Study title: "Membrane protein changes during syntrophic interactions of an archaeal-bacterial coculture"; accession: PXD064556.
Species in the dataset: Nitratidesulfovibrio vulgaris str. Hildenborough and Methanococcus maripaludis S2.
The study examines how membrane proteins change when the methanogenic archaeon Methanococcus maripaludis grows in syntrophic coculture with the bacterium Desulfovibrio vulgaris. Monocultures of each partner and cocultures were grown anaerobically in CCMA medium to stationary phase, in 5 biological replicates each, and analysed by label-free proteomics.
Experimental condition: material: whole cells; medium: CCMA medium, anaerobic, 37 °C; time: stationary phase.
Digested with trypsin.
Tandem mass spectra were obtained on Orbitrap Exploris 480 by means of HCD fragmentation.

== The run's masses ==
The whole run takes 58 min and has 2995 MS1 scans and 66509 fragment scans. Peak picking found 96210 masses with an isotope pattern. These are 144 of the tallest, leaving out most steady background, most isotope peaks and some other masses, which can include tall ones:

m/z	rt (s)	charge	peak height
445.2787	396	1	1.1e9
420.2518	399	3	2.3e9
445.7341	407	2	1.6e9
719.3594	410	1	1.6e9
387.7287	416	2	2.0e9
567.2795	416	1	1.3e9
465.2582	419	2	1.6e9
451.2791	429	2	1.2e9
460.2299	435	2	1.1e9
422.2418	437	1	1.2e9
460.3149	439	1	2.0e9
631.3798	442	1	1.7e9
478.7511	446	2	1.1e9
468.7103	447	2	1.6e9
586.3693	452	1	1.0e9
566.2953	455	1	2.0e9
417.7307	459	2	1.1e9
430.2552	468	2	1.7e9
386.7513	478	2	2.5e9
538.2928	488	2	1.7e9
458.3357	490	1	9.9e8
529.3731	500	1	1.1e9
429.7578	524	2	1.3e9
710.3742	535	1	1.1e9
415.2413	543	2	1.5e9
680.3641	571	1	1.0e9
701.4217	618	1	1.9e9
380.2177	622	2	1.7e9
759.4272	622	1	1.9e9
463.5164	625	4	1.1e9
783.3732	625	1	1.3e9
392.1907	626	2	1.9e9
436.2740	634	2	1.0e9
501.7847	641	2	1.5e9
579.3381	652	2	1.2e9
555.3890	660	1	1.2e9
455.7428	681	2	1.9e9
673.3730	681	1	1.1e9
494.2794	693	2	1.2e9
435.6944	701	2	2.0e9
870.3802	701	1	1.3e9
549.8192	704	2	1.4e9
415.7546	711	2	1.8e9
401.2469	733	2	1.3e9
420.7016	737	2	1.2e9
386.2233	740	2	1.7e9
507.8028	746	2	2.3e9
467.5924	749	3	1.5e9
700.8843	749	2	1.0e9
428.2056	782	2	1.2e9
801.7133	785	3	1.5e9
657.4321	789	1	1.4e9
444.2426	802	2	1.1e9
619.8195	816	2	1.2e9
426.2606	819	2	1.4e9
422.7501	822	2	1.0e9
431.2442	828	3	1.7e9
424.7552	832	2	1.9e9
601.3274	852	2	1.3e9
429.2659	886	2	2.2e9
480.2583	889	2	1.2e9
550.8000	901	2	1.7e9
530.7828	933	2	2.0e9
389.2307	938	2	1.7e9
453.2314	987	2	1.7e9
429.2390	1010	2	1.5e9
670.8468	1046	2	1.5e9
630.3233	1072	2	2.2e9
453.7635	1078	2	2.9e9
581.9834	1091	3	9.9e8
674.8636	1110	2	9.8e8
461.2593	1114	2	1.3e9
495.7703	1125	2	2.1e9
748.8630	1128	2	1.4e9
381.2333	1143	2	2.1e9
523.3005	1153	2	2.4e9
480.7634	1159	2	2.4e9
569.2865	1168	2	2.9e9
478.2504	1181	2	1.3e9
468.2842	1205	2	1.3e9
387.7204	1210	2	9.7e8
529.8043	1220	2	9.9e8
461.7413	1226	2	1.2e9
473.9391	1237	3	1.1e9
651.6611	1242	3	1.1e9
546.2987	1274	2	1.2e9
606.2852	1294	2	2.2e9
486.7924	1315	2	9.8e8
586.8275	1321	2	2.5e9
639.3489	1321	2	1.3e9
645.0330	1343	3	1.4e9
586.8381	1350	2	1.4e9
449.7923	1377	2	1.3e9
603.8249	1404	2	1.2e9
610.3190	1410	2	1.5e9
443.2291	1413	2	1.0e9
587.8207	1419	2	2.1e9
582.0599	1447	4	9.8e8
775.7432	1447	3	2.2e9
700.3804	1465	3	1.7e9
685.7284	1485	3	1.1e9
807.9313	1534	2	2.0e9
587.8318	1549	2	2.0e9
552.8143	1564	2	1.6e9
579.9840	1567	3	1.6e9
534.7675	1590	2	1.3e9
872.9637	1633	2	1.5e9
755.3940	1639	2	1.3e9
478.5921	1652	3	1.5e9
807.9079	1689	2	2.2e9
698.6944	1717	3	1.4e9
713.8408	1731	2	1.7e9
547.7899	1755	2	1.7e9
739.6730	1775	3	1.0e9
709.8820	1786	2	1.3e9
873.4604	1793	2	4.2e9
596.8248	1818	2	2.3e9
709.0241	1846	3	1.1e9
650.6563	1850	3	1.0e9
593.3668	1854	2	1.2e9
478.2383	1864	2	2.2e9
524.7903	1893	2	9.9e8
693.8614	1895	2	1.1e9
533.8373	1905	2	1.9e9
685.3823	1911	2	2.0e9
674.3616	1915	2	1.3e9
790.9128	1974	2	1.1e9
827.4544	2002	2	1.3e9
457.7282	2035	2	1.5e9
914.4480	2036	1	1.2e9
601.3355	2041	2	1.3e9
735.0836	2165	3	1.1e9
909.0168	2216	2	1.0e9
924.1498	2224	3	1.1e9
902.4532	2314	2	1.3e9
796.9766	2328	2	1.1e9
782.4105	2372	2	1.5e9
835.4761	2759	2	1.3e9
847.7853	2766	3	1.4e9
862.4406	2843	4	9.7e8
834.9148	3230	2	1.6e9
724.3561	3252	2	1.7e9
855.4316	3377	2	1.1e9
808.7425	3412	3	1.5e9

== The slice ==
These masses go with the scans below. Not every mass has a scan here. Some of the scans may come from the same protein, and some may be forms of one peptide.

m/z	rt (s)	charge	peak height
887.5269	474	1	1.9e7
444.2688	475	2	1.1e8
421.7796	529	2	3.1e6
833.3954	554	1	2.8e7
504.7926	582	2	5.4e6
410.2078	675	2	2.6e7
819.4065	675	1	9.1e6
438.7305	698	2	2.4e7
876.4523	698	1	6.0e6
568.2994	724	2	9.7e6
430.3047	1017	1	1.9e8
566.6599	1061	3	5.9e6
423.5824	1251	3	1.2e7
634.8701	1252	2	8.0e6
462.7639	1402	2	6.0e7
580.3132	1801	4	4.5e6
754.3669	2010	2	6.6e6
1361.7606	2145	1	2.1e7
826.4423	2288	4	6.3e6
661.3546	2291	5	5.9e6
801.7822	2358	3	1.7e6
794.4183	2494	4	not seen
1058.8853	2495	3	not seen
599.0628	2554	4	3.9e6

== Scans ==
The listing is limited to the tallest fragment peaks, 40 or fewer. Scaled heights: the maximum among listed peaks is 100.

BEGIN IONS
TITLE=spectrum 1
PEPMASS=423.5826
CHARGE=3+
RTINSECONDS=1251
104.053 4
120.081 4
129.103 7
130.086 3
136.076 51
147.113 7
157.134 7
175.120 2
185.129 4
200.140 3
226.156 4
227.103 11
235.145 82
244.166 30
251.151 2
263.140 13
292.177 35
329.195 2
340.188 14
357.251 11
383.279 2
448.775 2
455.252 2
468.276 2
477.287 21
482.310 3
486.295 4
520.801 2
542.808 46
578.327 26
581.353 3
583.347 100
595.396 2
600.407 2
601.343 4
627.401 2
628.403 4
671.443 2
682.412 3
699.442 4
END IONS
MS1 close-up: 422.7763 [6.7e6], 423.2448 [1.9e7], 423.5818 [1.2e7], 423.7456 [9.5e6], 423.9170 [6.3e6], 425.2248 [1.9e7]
Fragment annotation:
175.120 y1
329.195 y3
448.775 y8 2+
477.287 y9 2+
542.808 y10 2+
578.327 y11 2+
185.129 b2
581.353 y5-NH3
157.134 a2
383.279 int(IIR)
104.053 Imm-M
Proposed peptide: LAMGANIIRPGR (confident)
From: Lipoprotein, putative (DVU_2496, Q728V6, Nitratidesulfovibrio vulgaris)
Probably mixed in: YVPELPK (2+), giving y1 147.113, y2 244.166, b2 263.140, y3 357.251, y4 486.295, y5 583.347, y6 682.412

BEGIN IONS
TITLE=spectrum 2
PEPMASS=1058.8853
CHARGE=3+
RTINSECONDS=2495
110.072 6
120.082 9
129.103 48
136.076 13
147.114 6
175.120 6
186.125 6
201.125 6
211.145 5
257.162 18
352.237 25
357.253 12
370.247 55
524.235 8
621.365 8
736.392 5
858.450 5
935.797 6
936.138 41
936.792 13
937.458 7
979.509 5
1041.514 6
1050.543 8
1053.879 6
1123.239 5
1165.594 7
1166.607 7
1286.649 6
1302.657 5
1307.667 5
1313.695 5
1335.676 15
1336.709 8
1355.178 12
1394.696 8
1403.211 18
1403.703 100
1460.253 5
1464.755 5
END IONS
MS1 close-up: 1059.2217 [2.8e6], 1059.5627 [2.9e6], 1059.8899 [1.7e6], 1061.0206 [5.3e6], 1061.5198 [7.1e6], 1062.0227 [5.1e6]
Fragment annotation:
147.114 y1
357.253 y3
621.365 y5
736.392 y6
979.509 y8
1165.594 y9
1464.755 y12
1403.211 y23 2+
257.162 b3
370.247 b4
129.103 y1-H2O
1394.696 y23-NH3 2+
120.082 b3-H2O 2+
352.237 b4-H2O
524.235 int(PPDVD)
136.076 Imm-Y
1166.607 y9 isotope
Proposed peptide: AGKLPPDVDWQVYQLEGIWKDDTYPIK (fairly confident)
From: Lipoprotein, putative (DVU_2496, Q728V6, Nitratidesulfovibrio vulgaris)

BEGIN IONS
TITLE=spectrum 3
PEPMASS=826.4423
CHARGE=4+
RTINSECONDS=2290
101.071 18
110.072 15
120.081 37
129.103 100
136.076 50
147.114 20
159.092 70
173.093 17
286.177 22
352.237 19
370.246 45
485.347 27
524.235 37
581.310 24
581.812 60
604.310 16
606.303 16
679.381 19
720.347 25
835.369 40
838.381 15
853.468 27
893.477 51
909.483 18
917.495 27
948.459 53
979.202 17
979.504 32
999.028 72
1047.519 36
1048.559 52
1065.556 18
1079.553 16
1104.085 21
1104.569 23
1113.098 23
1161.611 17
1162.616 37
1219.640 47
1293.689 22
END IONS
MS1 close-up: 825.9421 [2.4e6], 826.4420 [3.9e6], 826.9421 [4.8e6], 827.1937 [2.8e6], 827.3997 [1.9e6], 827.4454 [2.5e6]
Relative to scan 2, this peptide measures about 128.11 Da heavier. Recurring here: that scan's b4 and y1. Moved by the same mass: scan 2's y3 to 485.347 (y4 here), y9 to 1293.689 (y10 here).
Fragment annotation:
147.114 y1
485.347 y4
1293.689 y10
853.468 y14 2+
917.495 y15 2+
999.028 y16 2+
1048.559 y17 2+
370.246 b4
679.381 b7
893.477 b9
1079.553 b10
604.310 b11 2+
1162.616 b20 2+
129.103 y1-H2O
1104.085 y18-NH3 2+
352.237 b4-H2O
101.071 a2
524.235 int(PPDVD)
136.076 Imm-Y
159.092 Imm-W
Proposed peptide: AGKLPPDVDWQVYQLEGIWKDDTYPIKK (fairly confident)
From: Lipoprotein, putative (DVU_2496, Q728V6, Nitratidesulfovibrio vulgaris)

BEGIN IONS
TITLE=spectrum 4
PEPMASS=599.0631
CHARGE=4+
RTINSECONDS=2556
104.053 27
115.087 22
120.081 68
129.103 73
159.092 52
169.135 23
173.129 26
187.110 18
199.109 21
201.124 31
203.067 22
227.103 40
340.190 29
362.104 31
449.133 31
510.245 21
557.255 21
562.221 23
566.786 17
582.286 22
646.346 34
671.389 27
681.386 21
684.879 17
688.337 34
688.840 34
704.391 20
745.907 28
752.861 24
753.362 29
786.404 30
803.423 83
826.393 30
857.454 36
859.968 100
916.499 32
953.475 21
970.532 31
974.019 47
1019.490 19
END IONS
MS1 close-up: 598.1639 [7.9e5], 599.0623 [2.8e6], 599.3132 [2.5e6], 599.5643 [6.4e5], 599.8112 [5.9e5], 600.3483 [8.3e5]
Fragment annotation:
704.391 y7
681.386 y13 2+
745.907 y14 2+
803.423 y15 2+
859.968 y16 2+
916.499 y17 2+
974.019 y18 2+
201.124 b2
562.221 b5
129.103 y1-H2O
187.110 y2-NH3
173.129 a2
362.104 int(DMD)
449.133 int(SDMD)
104.053 Imm-M
Proposed peptide: ISDMDILDEDITKTVSAVKDGK (fairly confident)
From: Uncharacterized protein (MMP0489, Q6LZY4, Methanococcus maripaludis)

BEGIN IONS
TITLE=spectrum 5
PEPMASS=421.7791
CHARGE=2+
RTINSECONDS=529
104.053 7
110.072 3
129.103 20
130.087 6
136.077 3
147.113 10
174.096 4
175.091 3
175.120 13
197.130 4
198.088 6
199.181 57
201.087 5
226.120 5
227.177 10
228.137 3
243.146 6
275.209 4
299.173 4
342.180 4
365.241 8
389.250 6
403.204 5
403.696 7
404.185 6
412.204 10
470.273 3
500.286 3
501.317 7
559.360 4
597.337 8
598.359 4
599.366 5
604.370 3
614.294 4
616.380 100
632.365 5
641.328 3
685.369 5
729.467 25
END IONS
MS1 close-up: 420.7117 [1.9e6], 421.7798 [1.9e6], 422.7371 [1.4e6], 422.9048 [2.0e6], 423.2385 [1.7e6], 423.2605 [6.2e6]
Fragment annotation:
147.113 y1
275.209 y2
389.250 y3
559.360 y5
616.380 y6
729.467 y7
365.241 y7 2+
227.177 b2
129.103 y1-H2O
130.087 y1-NH3
199.181 a2
228.137 int(IN)
243.146 int(NK)
342.180 int(GGIN)
Proposed peptide: IIGGINKK (confident)
From: UDP-N-acetyl-D-mannosamine dehydrogenase (wecC, Q6LZC3, Methanococcus maripaludis)

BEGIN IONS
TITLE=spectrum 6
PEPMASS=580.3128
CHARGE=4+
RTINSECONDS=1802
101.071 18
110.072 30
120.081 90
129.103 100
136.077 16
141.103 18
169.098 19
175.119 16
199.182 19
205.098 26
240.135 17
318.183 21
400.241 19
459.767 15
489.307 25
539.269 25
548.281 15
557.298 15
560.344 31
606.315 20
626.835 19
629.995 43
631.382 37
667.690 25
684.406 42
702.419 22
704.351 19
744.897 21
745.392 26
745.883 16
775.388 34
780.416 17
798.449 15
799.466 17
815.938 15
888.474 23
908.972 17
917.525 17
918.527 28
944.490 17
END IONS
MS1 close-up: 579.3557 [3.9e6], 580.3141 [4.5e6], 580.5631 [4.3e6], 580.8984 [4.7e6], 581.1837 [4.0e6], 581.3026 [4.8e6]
Fragment annotation:
175.119 y1
704.351 y6
775.388 y7
888.474 y8
626.835 y12 2+
744.897 y14 2+
780.416 y15 2+
815.938 y16 2+
908.972 y18 2+
606.315 y18 3+
944.490 y19 2+
629.995 y19 3+
667.690 y20 3+
205.098 b2
318.183 b3
110.072 Imm-H
120.081 Imm-F
136.077 Imm-Y
Proposed peptide: FGLLADAAAHVGAVHLATGHYAR (confident)
From: tRNA-specific 2-thiouridylase MnmA (mnmA, Q72DX2, Nitratidesulfovibrio vulgaris)

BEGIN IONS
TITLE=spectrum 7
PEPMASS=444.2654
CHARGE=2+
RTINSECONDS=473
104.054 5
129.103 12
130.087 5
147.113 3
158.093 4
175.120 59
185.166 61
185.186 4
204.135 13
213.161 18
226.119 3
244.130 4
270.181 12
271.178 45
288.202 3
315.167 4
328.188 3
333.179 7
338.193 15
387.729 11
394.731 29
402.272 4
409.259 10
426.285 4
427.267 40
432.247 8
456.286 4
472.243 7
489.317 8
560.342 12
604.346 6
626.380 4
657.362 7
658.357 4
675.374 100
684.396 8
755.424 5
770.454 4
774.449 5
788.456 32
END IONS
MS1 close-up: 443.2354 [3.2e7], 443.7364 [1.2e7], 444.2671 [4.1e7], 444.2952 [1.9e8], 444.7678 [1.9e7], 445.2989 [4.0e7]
Fragment annotation:
147.113 y1
204.135 y2
333.179 y3
432.247 y4
560.342 y5
675.374 y6
338.193 y6 2+
788.456 y7
394.731 y7 2+
213.161 b2
328.188 b3
456.286 b4
684.396 b6
129.103 y1-H2O
130.087 y1-NH3
315.167 y3-H2O
657.362 y6-H2O
185.166 a2
244.130 int(DK)
472.243 int(DKVE)
Proposed peptide: VLDKVEGK (confident)
From: Lipoprotein, putative (DVU_2496, Q728V6, Nitratidesulfovibrio vulgaris)

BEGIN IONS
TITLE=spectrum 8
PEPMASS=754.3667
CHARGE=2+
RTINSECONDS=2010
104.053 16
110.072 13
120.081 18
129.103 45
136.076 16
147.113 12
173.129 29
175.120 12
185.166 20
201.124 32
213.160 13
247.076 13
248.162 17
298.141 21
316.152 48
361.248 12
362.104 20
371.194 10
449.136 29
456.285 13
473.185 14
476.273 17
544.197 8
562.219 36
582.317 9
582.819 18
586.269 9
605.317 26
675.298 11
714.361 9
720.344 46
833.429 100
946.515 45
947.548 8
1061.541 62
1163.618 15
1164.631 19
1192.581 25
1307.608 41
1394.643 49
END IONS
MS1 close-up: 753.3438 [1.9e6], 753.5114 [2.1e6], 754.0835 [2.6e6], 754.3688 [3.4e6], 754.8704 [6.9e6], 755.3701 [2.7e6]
Fragment annotation:
147.113 y1
248.162 y2
361.248 y3
476.273 y4
605.317 y5
720.344 y6
833.429 y7
946.515 y8
1061.541 y9
1192.581 y10
1307.608 y11
1394.643 y12
201.124 b2
316.152 b3
562.219 b5
129.103 y1-H2O
298.141 b3-H2O
173.129 a2
247.076 int(DM)
362.104 int(DMD)
449.136 int(SDMD)
104.053 Imm-M
Proposed peptide: ISDMDILDEDITK (confident)
From: Uncharacterized protein (MMP0489, Q6LZY4, Methanococcus maripaludis)

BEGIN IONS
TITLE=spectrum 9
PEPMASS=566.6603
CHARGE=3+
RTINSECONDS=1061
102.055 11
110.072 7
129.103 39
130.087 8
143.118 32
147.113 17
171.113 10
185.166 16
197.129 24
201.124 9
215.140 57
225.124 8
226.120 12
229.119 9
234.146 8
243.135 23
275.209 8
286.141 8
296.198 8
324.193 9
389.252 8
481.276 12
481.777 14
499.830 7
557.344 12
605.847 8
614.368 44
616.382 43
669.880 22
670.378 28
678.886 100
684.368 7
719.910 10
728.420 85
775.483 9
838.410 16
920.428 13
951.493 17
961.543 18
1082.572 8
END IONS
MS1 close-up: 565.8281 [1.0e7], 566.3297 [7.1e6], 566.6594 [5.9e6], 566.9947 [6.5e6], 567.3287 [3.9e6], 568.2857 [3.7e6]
Against scan 5, this peptide measures about 855.42 Da heavier. Recurring here: that scan's y1, y2, y3 and y6.
Fragment annotation:
147.113 y1
275.209 y2
389.252 y3
616.382 y6
499.830 y9 2+
557.344 y10 2+
614.368 y11 2+
678.886 y12 2+
728.420 y13 2+
243.135 b2
129.103 y1-H2O
130.087 y1-NH3
605.847 y11-NH3 2+
669.880 y12-H2O 2+
670.378 y12-NH3 2+
719.910 y13-NH3 2+
225.124 b2-H2O
324.193 b3-H2O
838.410 b7-H2O
951.493 b8-H2O
102.055 a1
215.140 a2
143.118 int(IG-CO)
171.113 int(IG)
201.124 int(VE-CO)
229.119 int(VE)
Proposed peptide: ELVENDRIIGGINKK (confident)
From: UDP-N-acetyl-D-mannosamine dehydrogenase (wecC, Q6LZC3, Methanococcus maripaludis)

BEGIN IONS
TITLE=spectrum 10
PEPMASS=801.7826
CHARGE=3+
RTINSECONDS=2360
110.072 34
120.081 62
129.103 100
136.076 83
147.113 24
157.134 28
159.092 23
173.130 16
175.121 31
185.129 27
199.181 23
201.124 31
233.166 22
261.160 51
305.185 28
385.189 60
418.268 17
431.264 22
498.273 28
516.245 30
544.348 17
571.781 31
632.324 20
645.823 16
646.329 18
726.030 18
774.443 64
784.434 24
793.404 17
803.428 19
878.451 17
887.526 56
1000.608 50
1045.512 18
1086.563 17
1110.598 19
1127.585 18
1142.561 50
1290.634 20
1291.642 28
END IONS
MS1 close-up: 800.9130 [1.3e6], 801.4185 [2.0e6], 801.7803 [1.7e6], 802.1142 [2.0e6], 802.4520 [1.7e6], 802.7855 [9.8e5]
Fragment annotation:
147.113 y1
261.160 y2
431.264 y4
544.348 y5
774.443 y7
887.526 y8
1000.608 y9
185.129 b2
1127.585 b11
1290.634 b12
645.823 b12 2+
129.103 y1-H2O
157.134 a2
136.076 Imm-Y
646.329 b12 2+ isotope
1291.642 b12 isotope
Proposed peptide: IADNSGVKVDQYIIITELGINK (fairly confident)
From: Uncharacterized protein (MMP0489, Q6LZY4, Methanococcus maripaludis)

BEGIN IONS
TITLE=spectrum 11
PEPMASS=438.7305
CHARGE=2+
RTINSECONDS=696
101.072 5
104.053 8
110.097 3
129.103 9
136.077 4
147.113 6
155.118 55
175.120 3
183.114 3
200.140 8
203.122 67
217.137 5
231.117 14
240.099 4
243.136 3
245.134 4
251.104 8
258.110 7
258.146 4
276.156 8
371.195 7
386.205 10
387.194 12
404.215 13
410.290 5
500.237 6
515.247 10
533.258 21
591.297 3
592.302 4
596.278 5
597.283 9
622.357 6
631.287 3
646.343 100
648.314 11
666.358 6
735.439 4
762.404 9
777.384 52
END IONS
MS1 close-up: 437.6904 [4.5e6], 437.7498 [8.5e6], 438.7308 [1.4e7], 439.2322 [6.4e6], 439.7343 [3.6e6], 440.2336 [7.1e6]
Fragment annotation:
147.113 y1
276.156 y2
404.215 y3
533.258 y4
646.343 y5
777.384 y6
231.117 b2
129.103 y1-H2O
258.146 y2-H2O
386.205 y3-H2O
515.247 y4-H2O
203.122 a2
217.137 int(ML-CO)
240.099 int(EQ-H2O)
243.136 int(LE)
245.134 int(ML)
258.110 int(EQ)
371.195 int(LEQ)
500.237 int(LEQE)
101.072 Imm-Q
104.053 Imm-M
Proposed peptide: VMLEQEK (confident)
From: Methyl-accepting chemotaxis sensory transducer (Dvul_0339, A0A0H3A7C8, Nitratidesulfovibrio vulgaris)

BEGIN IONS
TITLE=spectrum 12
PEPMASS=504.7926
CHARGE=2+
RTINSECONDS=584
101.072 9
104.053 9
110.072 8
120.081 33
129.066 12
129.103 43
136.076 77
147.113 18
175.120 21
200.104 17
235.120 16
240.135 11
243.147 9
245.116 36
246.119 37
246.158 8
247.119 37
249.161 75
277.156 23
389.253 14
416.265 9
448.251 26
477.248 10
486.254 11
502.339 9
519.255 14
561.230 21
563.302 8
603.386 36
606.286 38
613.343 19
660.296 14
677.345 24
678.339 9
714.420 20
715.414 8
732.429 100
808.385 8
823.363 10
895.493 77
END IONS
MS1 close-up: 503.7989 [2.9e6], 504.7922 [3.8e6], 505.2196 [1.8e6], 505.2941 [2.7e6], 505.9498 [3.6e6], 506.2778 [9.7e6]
Fragment annotation:
147.113 y1
389.253 y3
502.339 y4
603.386 y5
732.429 y6
895.493 y7
448.251 y7 2+
277.156 b2
129.103 y1-H2O
714.420 y6-H2O
249.161 a2
243.147 int(NK)
136.076 Imm-Y
Proposed peptide: IYETLNKK (tentative); IYETINKK (tentative)
These differ only by I and L, which have the same mass.
From: UDP-N-acetyl-D-mannosamine dehydrogenase (wecC, Q6LZC3, Methanococcus maripaludis)

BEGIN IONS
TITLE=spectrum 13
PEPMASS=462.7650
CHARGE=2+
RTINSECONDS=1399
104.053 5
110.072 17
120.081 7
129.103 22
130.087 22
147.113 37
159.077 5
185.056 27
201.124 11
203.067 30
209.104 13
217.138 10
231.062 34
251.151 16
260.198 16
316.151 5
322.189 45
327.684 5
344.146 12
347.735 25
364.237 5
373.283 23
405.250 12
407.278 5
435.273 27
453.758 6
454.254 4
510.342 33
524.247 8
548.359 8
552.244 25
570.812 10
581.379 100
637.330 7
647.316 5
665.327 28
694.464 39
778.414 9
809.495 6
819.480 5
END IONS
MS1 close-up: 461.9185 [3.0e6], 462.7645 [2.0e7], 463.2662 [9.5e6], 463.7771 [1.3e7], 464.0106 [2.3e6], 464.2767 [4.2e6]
Fragment annotation:
147.113 y1
260.198 y2
373.283 y3
510.342 y4
581.379 y5
694.464 y6
347.735 y6 2+
809.495 y7
405.250 y7 2+
231.062 b2
344.146 b3
552.244 b5
665.327 b6
778.414 b7
129.103 y1-H2O
130.087 y1-NH3
647.316 b6-H2O
203.067 a2
316.151 a3
524.247 a5
637.330 a6
453.758 precursor-H2O 2+
454.254 precursor-NH3 2+
209.104 int(AH)
251.151 int(HL)
322.189 int(IAH)
364.237 int(HLL)
435.273 int(IAHL)
110.072 Imm-H
Proposed peptide: DDIAHLLK (confident)
From: Lipoprotein, putative (DVU_2496, Q728V6, Nitratidesulfovibrio vulgaris)

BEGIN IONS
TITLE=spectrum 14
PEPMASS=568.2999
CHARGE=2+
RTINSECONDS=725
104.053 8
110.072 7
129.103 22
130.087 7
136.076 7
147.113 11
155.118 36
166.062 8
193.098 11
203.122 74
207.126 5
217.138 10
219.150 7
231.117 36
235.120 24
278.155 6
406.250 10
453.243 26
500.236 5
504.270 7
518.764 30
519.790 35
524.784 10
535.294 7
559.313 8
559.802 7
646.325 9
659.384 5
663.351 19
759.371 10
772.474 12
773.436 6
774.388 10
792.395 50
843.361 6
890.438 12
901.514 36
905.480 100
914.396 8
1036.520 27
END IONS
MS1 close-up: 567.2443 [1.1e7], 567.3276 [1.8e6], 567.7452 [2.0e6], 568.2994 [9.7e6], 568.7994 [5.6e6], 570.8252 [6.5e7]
Compared with scan 11, the neutral mass is about 259.14 Da heavier. Recurring here: that scan's b2 and y1. Moved by the same mass: that scan's y2 to 535.294 (y4 here), y3 to 663.351 (y5 here), y4 to 792.395 (y6 here), y5 to 905.480 (y7 here), y6 to 1036.520 (y8 here).
Fragment annotation:
147.113 y1
278.155 y2
406.250 y3
535.294 y4
663.351 y5
792.395 y6
905.480 y7
453.243 y7 2+
1036.520 y8
518.764 y8 2+
231.117 b2
129.103 y1-H2O
130.087 y1-NH3
646.325 y5-NH3
774.388 y6-H2O
203.122 a2
500.236 int(LEQE)
104.053 Imm-M
Proposed peptide: VMLEQEKMK (confident)
From: Methyl-accepting chemotaxis sensory transducer (Dvul_0339, A0A0H3A7C8, Nitratidesulfovibrio vulgaris)

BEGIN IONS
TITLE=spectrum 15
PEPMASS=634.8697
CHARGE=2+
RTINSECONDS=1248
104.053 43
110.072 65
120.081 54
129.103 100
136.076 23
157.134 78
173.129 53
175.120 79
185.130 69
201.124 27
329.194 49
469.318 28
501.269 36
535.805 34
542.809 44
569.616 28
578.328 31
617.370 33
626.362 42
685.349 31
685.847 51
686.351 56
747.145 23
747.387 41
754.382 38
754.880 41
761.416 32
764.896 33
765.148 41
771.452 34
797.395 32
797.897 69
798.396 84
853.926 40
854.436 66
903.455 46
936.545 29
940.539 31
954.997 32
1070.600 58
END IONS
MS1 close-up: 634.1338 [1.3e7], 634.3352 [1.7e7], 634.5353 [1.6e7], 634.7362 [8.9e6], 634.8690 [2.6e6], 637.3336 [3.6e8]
Same neutral mass as scan 1, at another charge and at about the same time. Recurring here: scan 1's b2, y1, y3, y10 2+ and y11 2+.
Fragment annotation:
175.120 y1
329.194 y3
542.809 y10 2+
578.328 y11 2+
185.130 b2
940.539 b9
936.545 y9-NH3
157.134 a2
626.362 precursor-NH3 2+
104.053 Imm-M
Proposed peptide: LAMGANIIRPGR (fairly confident)
From: Lipoprotein, putative (DVU_2496, Q728V6, Nitratidesulfovibrio vulgaris)

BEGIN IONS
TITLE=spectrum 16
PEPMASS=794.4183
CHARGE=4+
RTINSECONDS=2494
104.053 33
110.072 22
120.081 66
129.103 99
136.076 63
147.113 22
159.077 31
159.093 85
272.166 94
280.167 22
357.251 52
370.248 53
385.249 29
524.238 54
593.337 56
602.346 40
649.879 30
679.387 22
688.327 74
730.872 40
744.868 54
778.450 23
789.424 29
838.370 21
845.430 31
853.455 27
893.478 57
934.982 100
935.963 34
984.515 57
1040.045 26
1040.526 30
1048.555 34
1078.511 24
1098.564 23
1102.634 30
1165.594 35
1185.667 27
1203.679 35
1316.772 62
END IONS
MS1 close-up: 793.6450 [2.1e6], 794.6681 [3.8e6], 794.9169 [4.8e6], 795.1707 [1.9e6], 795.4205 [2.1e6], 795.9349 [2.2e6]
The same neutral mass as scan 2, in a different charge state and at about the same time. The peaks in common include scan 2's b4, y1, y3 and y9.
Fragment annotation:
147.113 y1
357.251 y3
1165.594 y9
789.424 y13 2+
853.455 y14 2+
934.982 y15 2+
984.515 y16 2+
1048.555 y17 2+
370.248 b4
679.387 b7
778.450 b8
893.478 b9
1098.564 b19 2+
129.103 y1-H2O
120.081 b3-H2O 2+
524.238 int(PPDVD)
136.076 Imm-Y
159.093 Imm-W
Proposed peptide: AGKLPPDVDWQVYQLEGIWKDDTYPIK (confident)
From: Lipoprotein, putative (DVU_2496, Q728V6, Nitratidesulfovibrio vulgaris)

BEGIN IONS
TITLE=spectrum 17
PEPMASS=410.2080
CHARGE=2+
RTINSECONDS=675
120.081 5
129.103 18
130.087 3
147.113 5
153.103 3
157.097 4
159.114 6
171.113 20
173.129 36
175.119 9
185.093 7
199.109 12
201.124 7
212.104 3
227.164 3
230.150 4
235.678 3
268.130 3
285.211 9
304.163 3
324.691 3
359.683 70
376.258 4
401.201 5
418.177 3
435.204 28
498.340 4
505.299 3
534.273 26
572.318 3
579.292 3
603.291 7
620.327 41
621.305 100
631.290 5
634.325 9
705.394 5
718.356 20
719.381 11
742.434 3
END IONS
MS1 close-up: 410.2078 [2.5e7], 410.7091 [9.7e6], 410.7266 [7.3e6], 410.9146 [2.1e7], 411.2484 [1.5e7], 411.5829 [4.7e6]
Fragment annotation:
175.119 y1
304.163 y2
435.204 y3
534.273 y4
621.305 y5
718.356 y6
359.683 y6 2+
199.109 b2
418.177 y3-NH3
603.291 y5-H2O
268.130 b3-H2O
171.113 a2
401.201 precursor-H2O 2+
157.097 int(PS-CO)
185.093 int(PS)
Proposed peptide: TPSVMER (confident)
From: Uncharacterized protein (MMP0489, Q6LZY4, Methanococcus maripaludis)

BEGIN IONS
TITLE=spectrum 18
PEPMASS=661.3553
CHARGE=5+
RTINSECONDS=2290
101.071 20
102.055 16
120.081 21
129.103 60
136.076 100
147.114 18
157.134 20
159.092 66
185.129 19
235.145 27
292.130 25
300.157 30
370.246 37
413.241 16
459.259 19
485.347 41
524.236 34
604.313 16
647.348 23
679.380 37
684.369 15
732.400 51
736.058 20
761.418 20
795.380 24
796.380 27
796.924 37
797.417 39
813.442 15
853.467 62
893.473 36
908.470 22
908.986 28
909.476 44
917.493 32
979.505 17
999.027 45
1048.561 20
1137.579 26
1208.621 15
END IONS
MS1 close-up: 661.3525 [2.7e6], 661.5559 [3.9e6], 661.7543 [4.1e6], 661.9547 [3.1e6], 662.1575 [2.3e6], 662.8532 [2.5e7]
The same neutral mass as scan 3, in a different charge state and at about the same time. The peaks in common include scan 3's b9, b11 2+, y1, y4, y14 2+, y15 2+, y16 2+ and y17 2+.
Fragment annotation:
147.114 y1
485.347 y4
979.505 y8
647.348 y10 2+
732.400 y12 2+
796.924 y13 2+
853.467 y14 2+
917.493 y15 2+
999.027 y16 2+
1048.561 y17 2+
370.246 b4
679.380 b7
893.473 b9
604.313 b11 2+
129.103 y1-H2O
908.986 y15-NH3 2+
120.081 b3-H2O 2+
761.418 b8-NH3
101.071 a2
292.130 int(YQ)
300.157 int(LEG)
413.241 int(LEGI)
524.236 int(PPDVD)
102.055 Imm-E
136.076 Imm-Y
159.092 Imm-W
Proposed peptide: AGKLPPDVDWQVYQLEGIWKDDTYPIKK (fairly confident)
From: Lipoprotein, putative (DVU_2496, Q728V6, Nitratidesulfovibrio vulgaris)

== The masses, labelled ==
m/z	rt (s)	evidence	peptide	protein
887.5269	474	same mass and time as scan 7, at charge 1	VLDKVEGK	Lipoprotein, putative (Q728V6)
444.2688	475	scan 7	VLDKVEGK	Lipoprotein, putative (Q728V6)
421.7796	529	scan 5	IIGGINKK	wecC
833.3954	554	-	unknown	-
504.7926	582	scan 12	IYETLNKK (I or L uncertain)	wecC
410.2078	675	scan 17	TPSVMER	Uncharacterized protein (Q6LZY4)
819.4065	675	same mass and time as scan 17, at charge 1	TPSVMER	Uncharacterized protein (Q6LZY4)
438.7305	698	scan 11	VMLEQEK	Methyl-accepting chemotaxis sensory transducer (A0A0H3A7C8)
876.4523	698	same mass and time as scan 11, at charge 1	VMLEQEK	Methyl-accepting chemotaxis sensory transducer (A0A0H3A7C8)
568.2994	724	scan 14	VMLEQEKMK	Methyl-accepting chemotaxis sensory transducer (A0A0H3A7C8)
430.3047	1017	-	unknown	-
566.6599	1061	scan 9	ELVENDRIIGGINKK	wecC
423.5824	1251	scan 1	LAMGANIIRPGR	Lipoprotein, putative (Q728V6)
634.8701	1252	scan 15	LAMGANIIRPGR	Lipoprotein, putative (Q728V6)
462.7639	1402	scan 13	DDIAHLLK	Lipoprotein, putative (Q728V6)
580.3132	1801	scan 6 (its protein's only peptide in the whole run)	FGLLADAAAHVGAVHLATGHYAR	mnmA (rests on one peptide)
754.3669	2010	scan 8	ISDMDILDEDITK	Uncharacterized protein (Q6LZY4)
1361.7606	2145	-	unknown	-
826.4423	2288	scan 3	AGKLPPDVDWQVYQLEGIWKDDTYPIKK	Lipoprotein, putative (Q728V6)
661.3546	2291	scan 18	AGKLPPDVDWQVYQLEGIWKDDTYPIKK	Lipoprotein, putative (Q728V6)
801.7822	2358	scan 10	IADNSGVKVDQYIIITELGINK	Uncharacterized protein (Q6LZY4)
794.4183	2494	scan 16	AGKLPPDVDWQVYQLEGIWKDDTYPIK	Lipoprotein, putative (Q728V6)
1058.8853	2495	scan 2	AGKLPPDVDWQVYQLEGIWKDDTYPIK	Lipoprotein, putative (Q728V6)
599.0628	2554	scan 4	ISDMDILDEDITKTVSAVKDGK	Uncharacterized protein (Q6LZY4)

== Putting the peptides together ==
- Scans 1, 2, 3, 7, 13, 15, 16 and 18: 5 peptides of Lipoprotein, putative (DVU_2496, Q728V6, Nitratidesulfovibrio vulgaris). These scans cover residues 51-62, 97-132 and 143-150 of its 150 residues.
- Scans 4, 8, 10 and 17: 4 peptides of Uncharacterized protein (MMP0489, Q6LZY4, Methanococcus maripaludis). These scans cover residues 60-66 and 87-130 of its 153 residues.
- Scans 5, 9 and 12: 3 peptides of UDP-N-acetyl-D-mannosamine dehydrogenase (wecC, Q6LZC3, Methanococcus maripaludis). These scans cover residues 139-146 and 164-178 of its 427 residues.
- Scans 11 and 14: 2 peptides of Methyl-accepting chemotaxis sensory transducer (Dvul_0339, A0A0H3A7C8, Nitratidesulfovibrio vulgaris). These scans cover residues 47-55 of its 603 residues.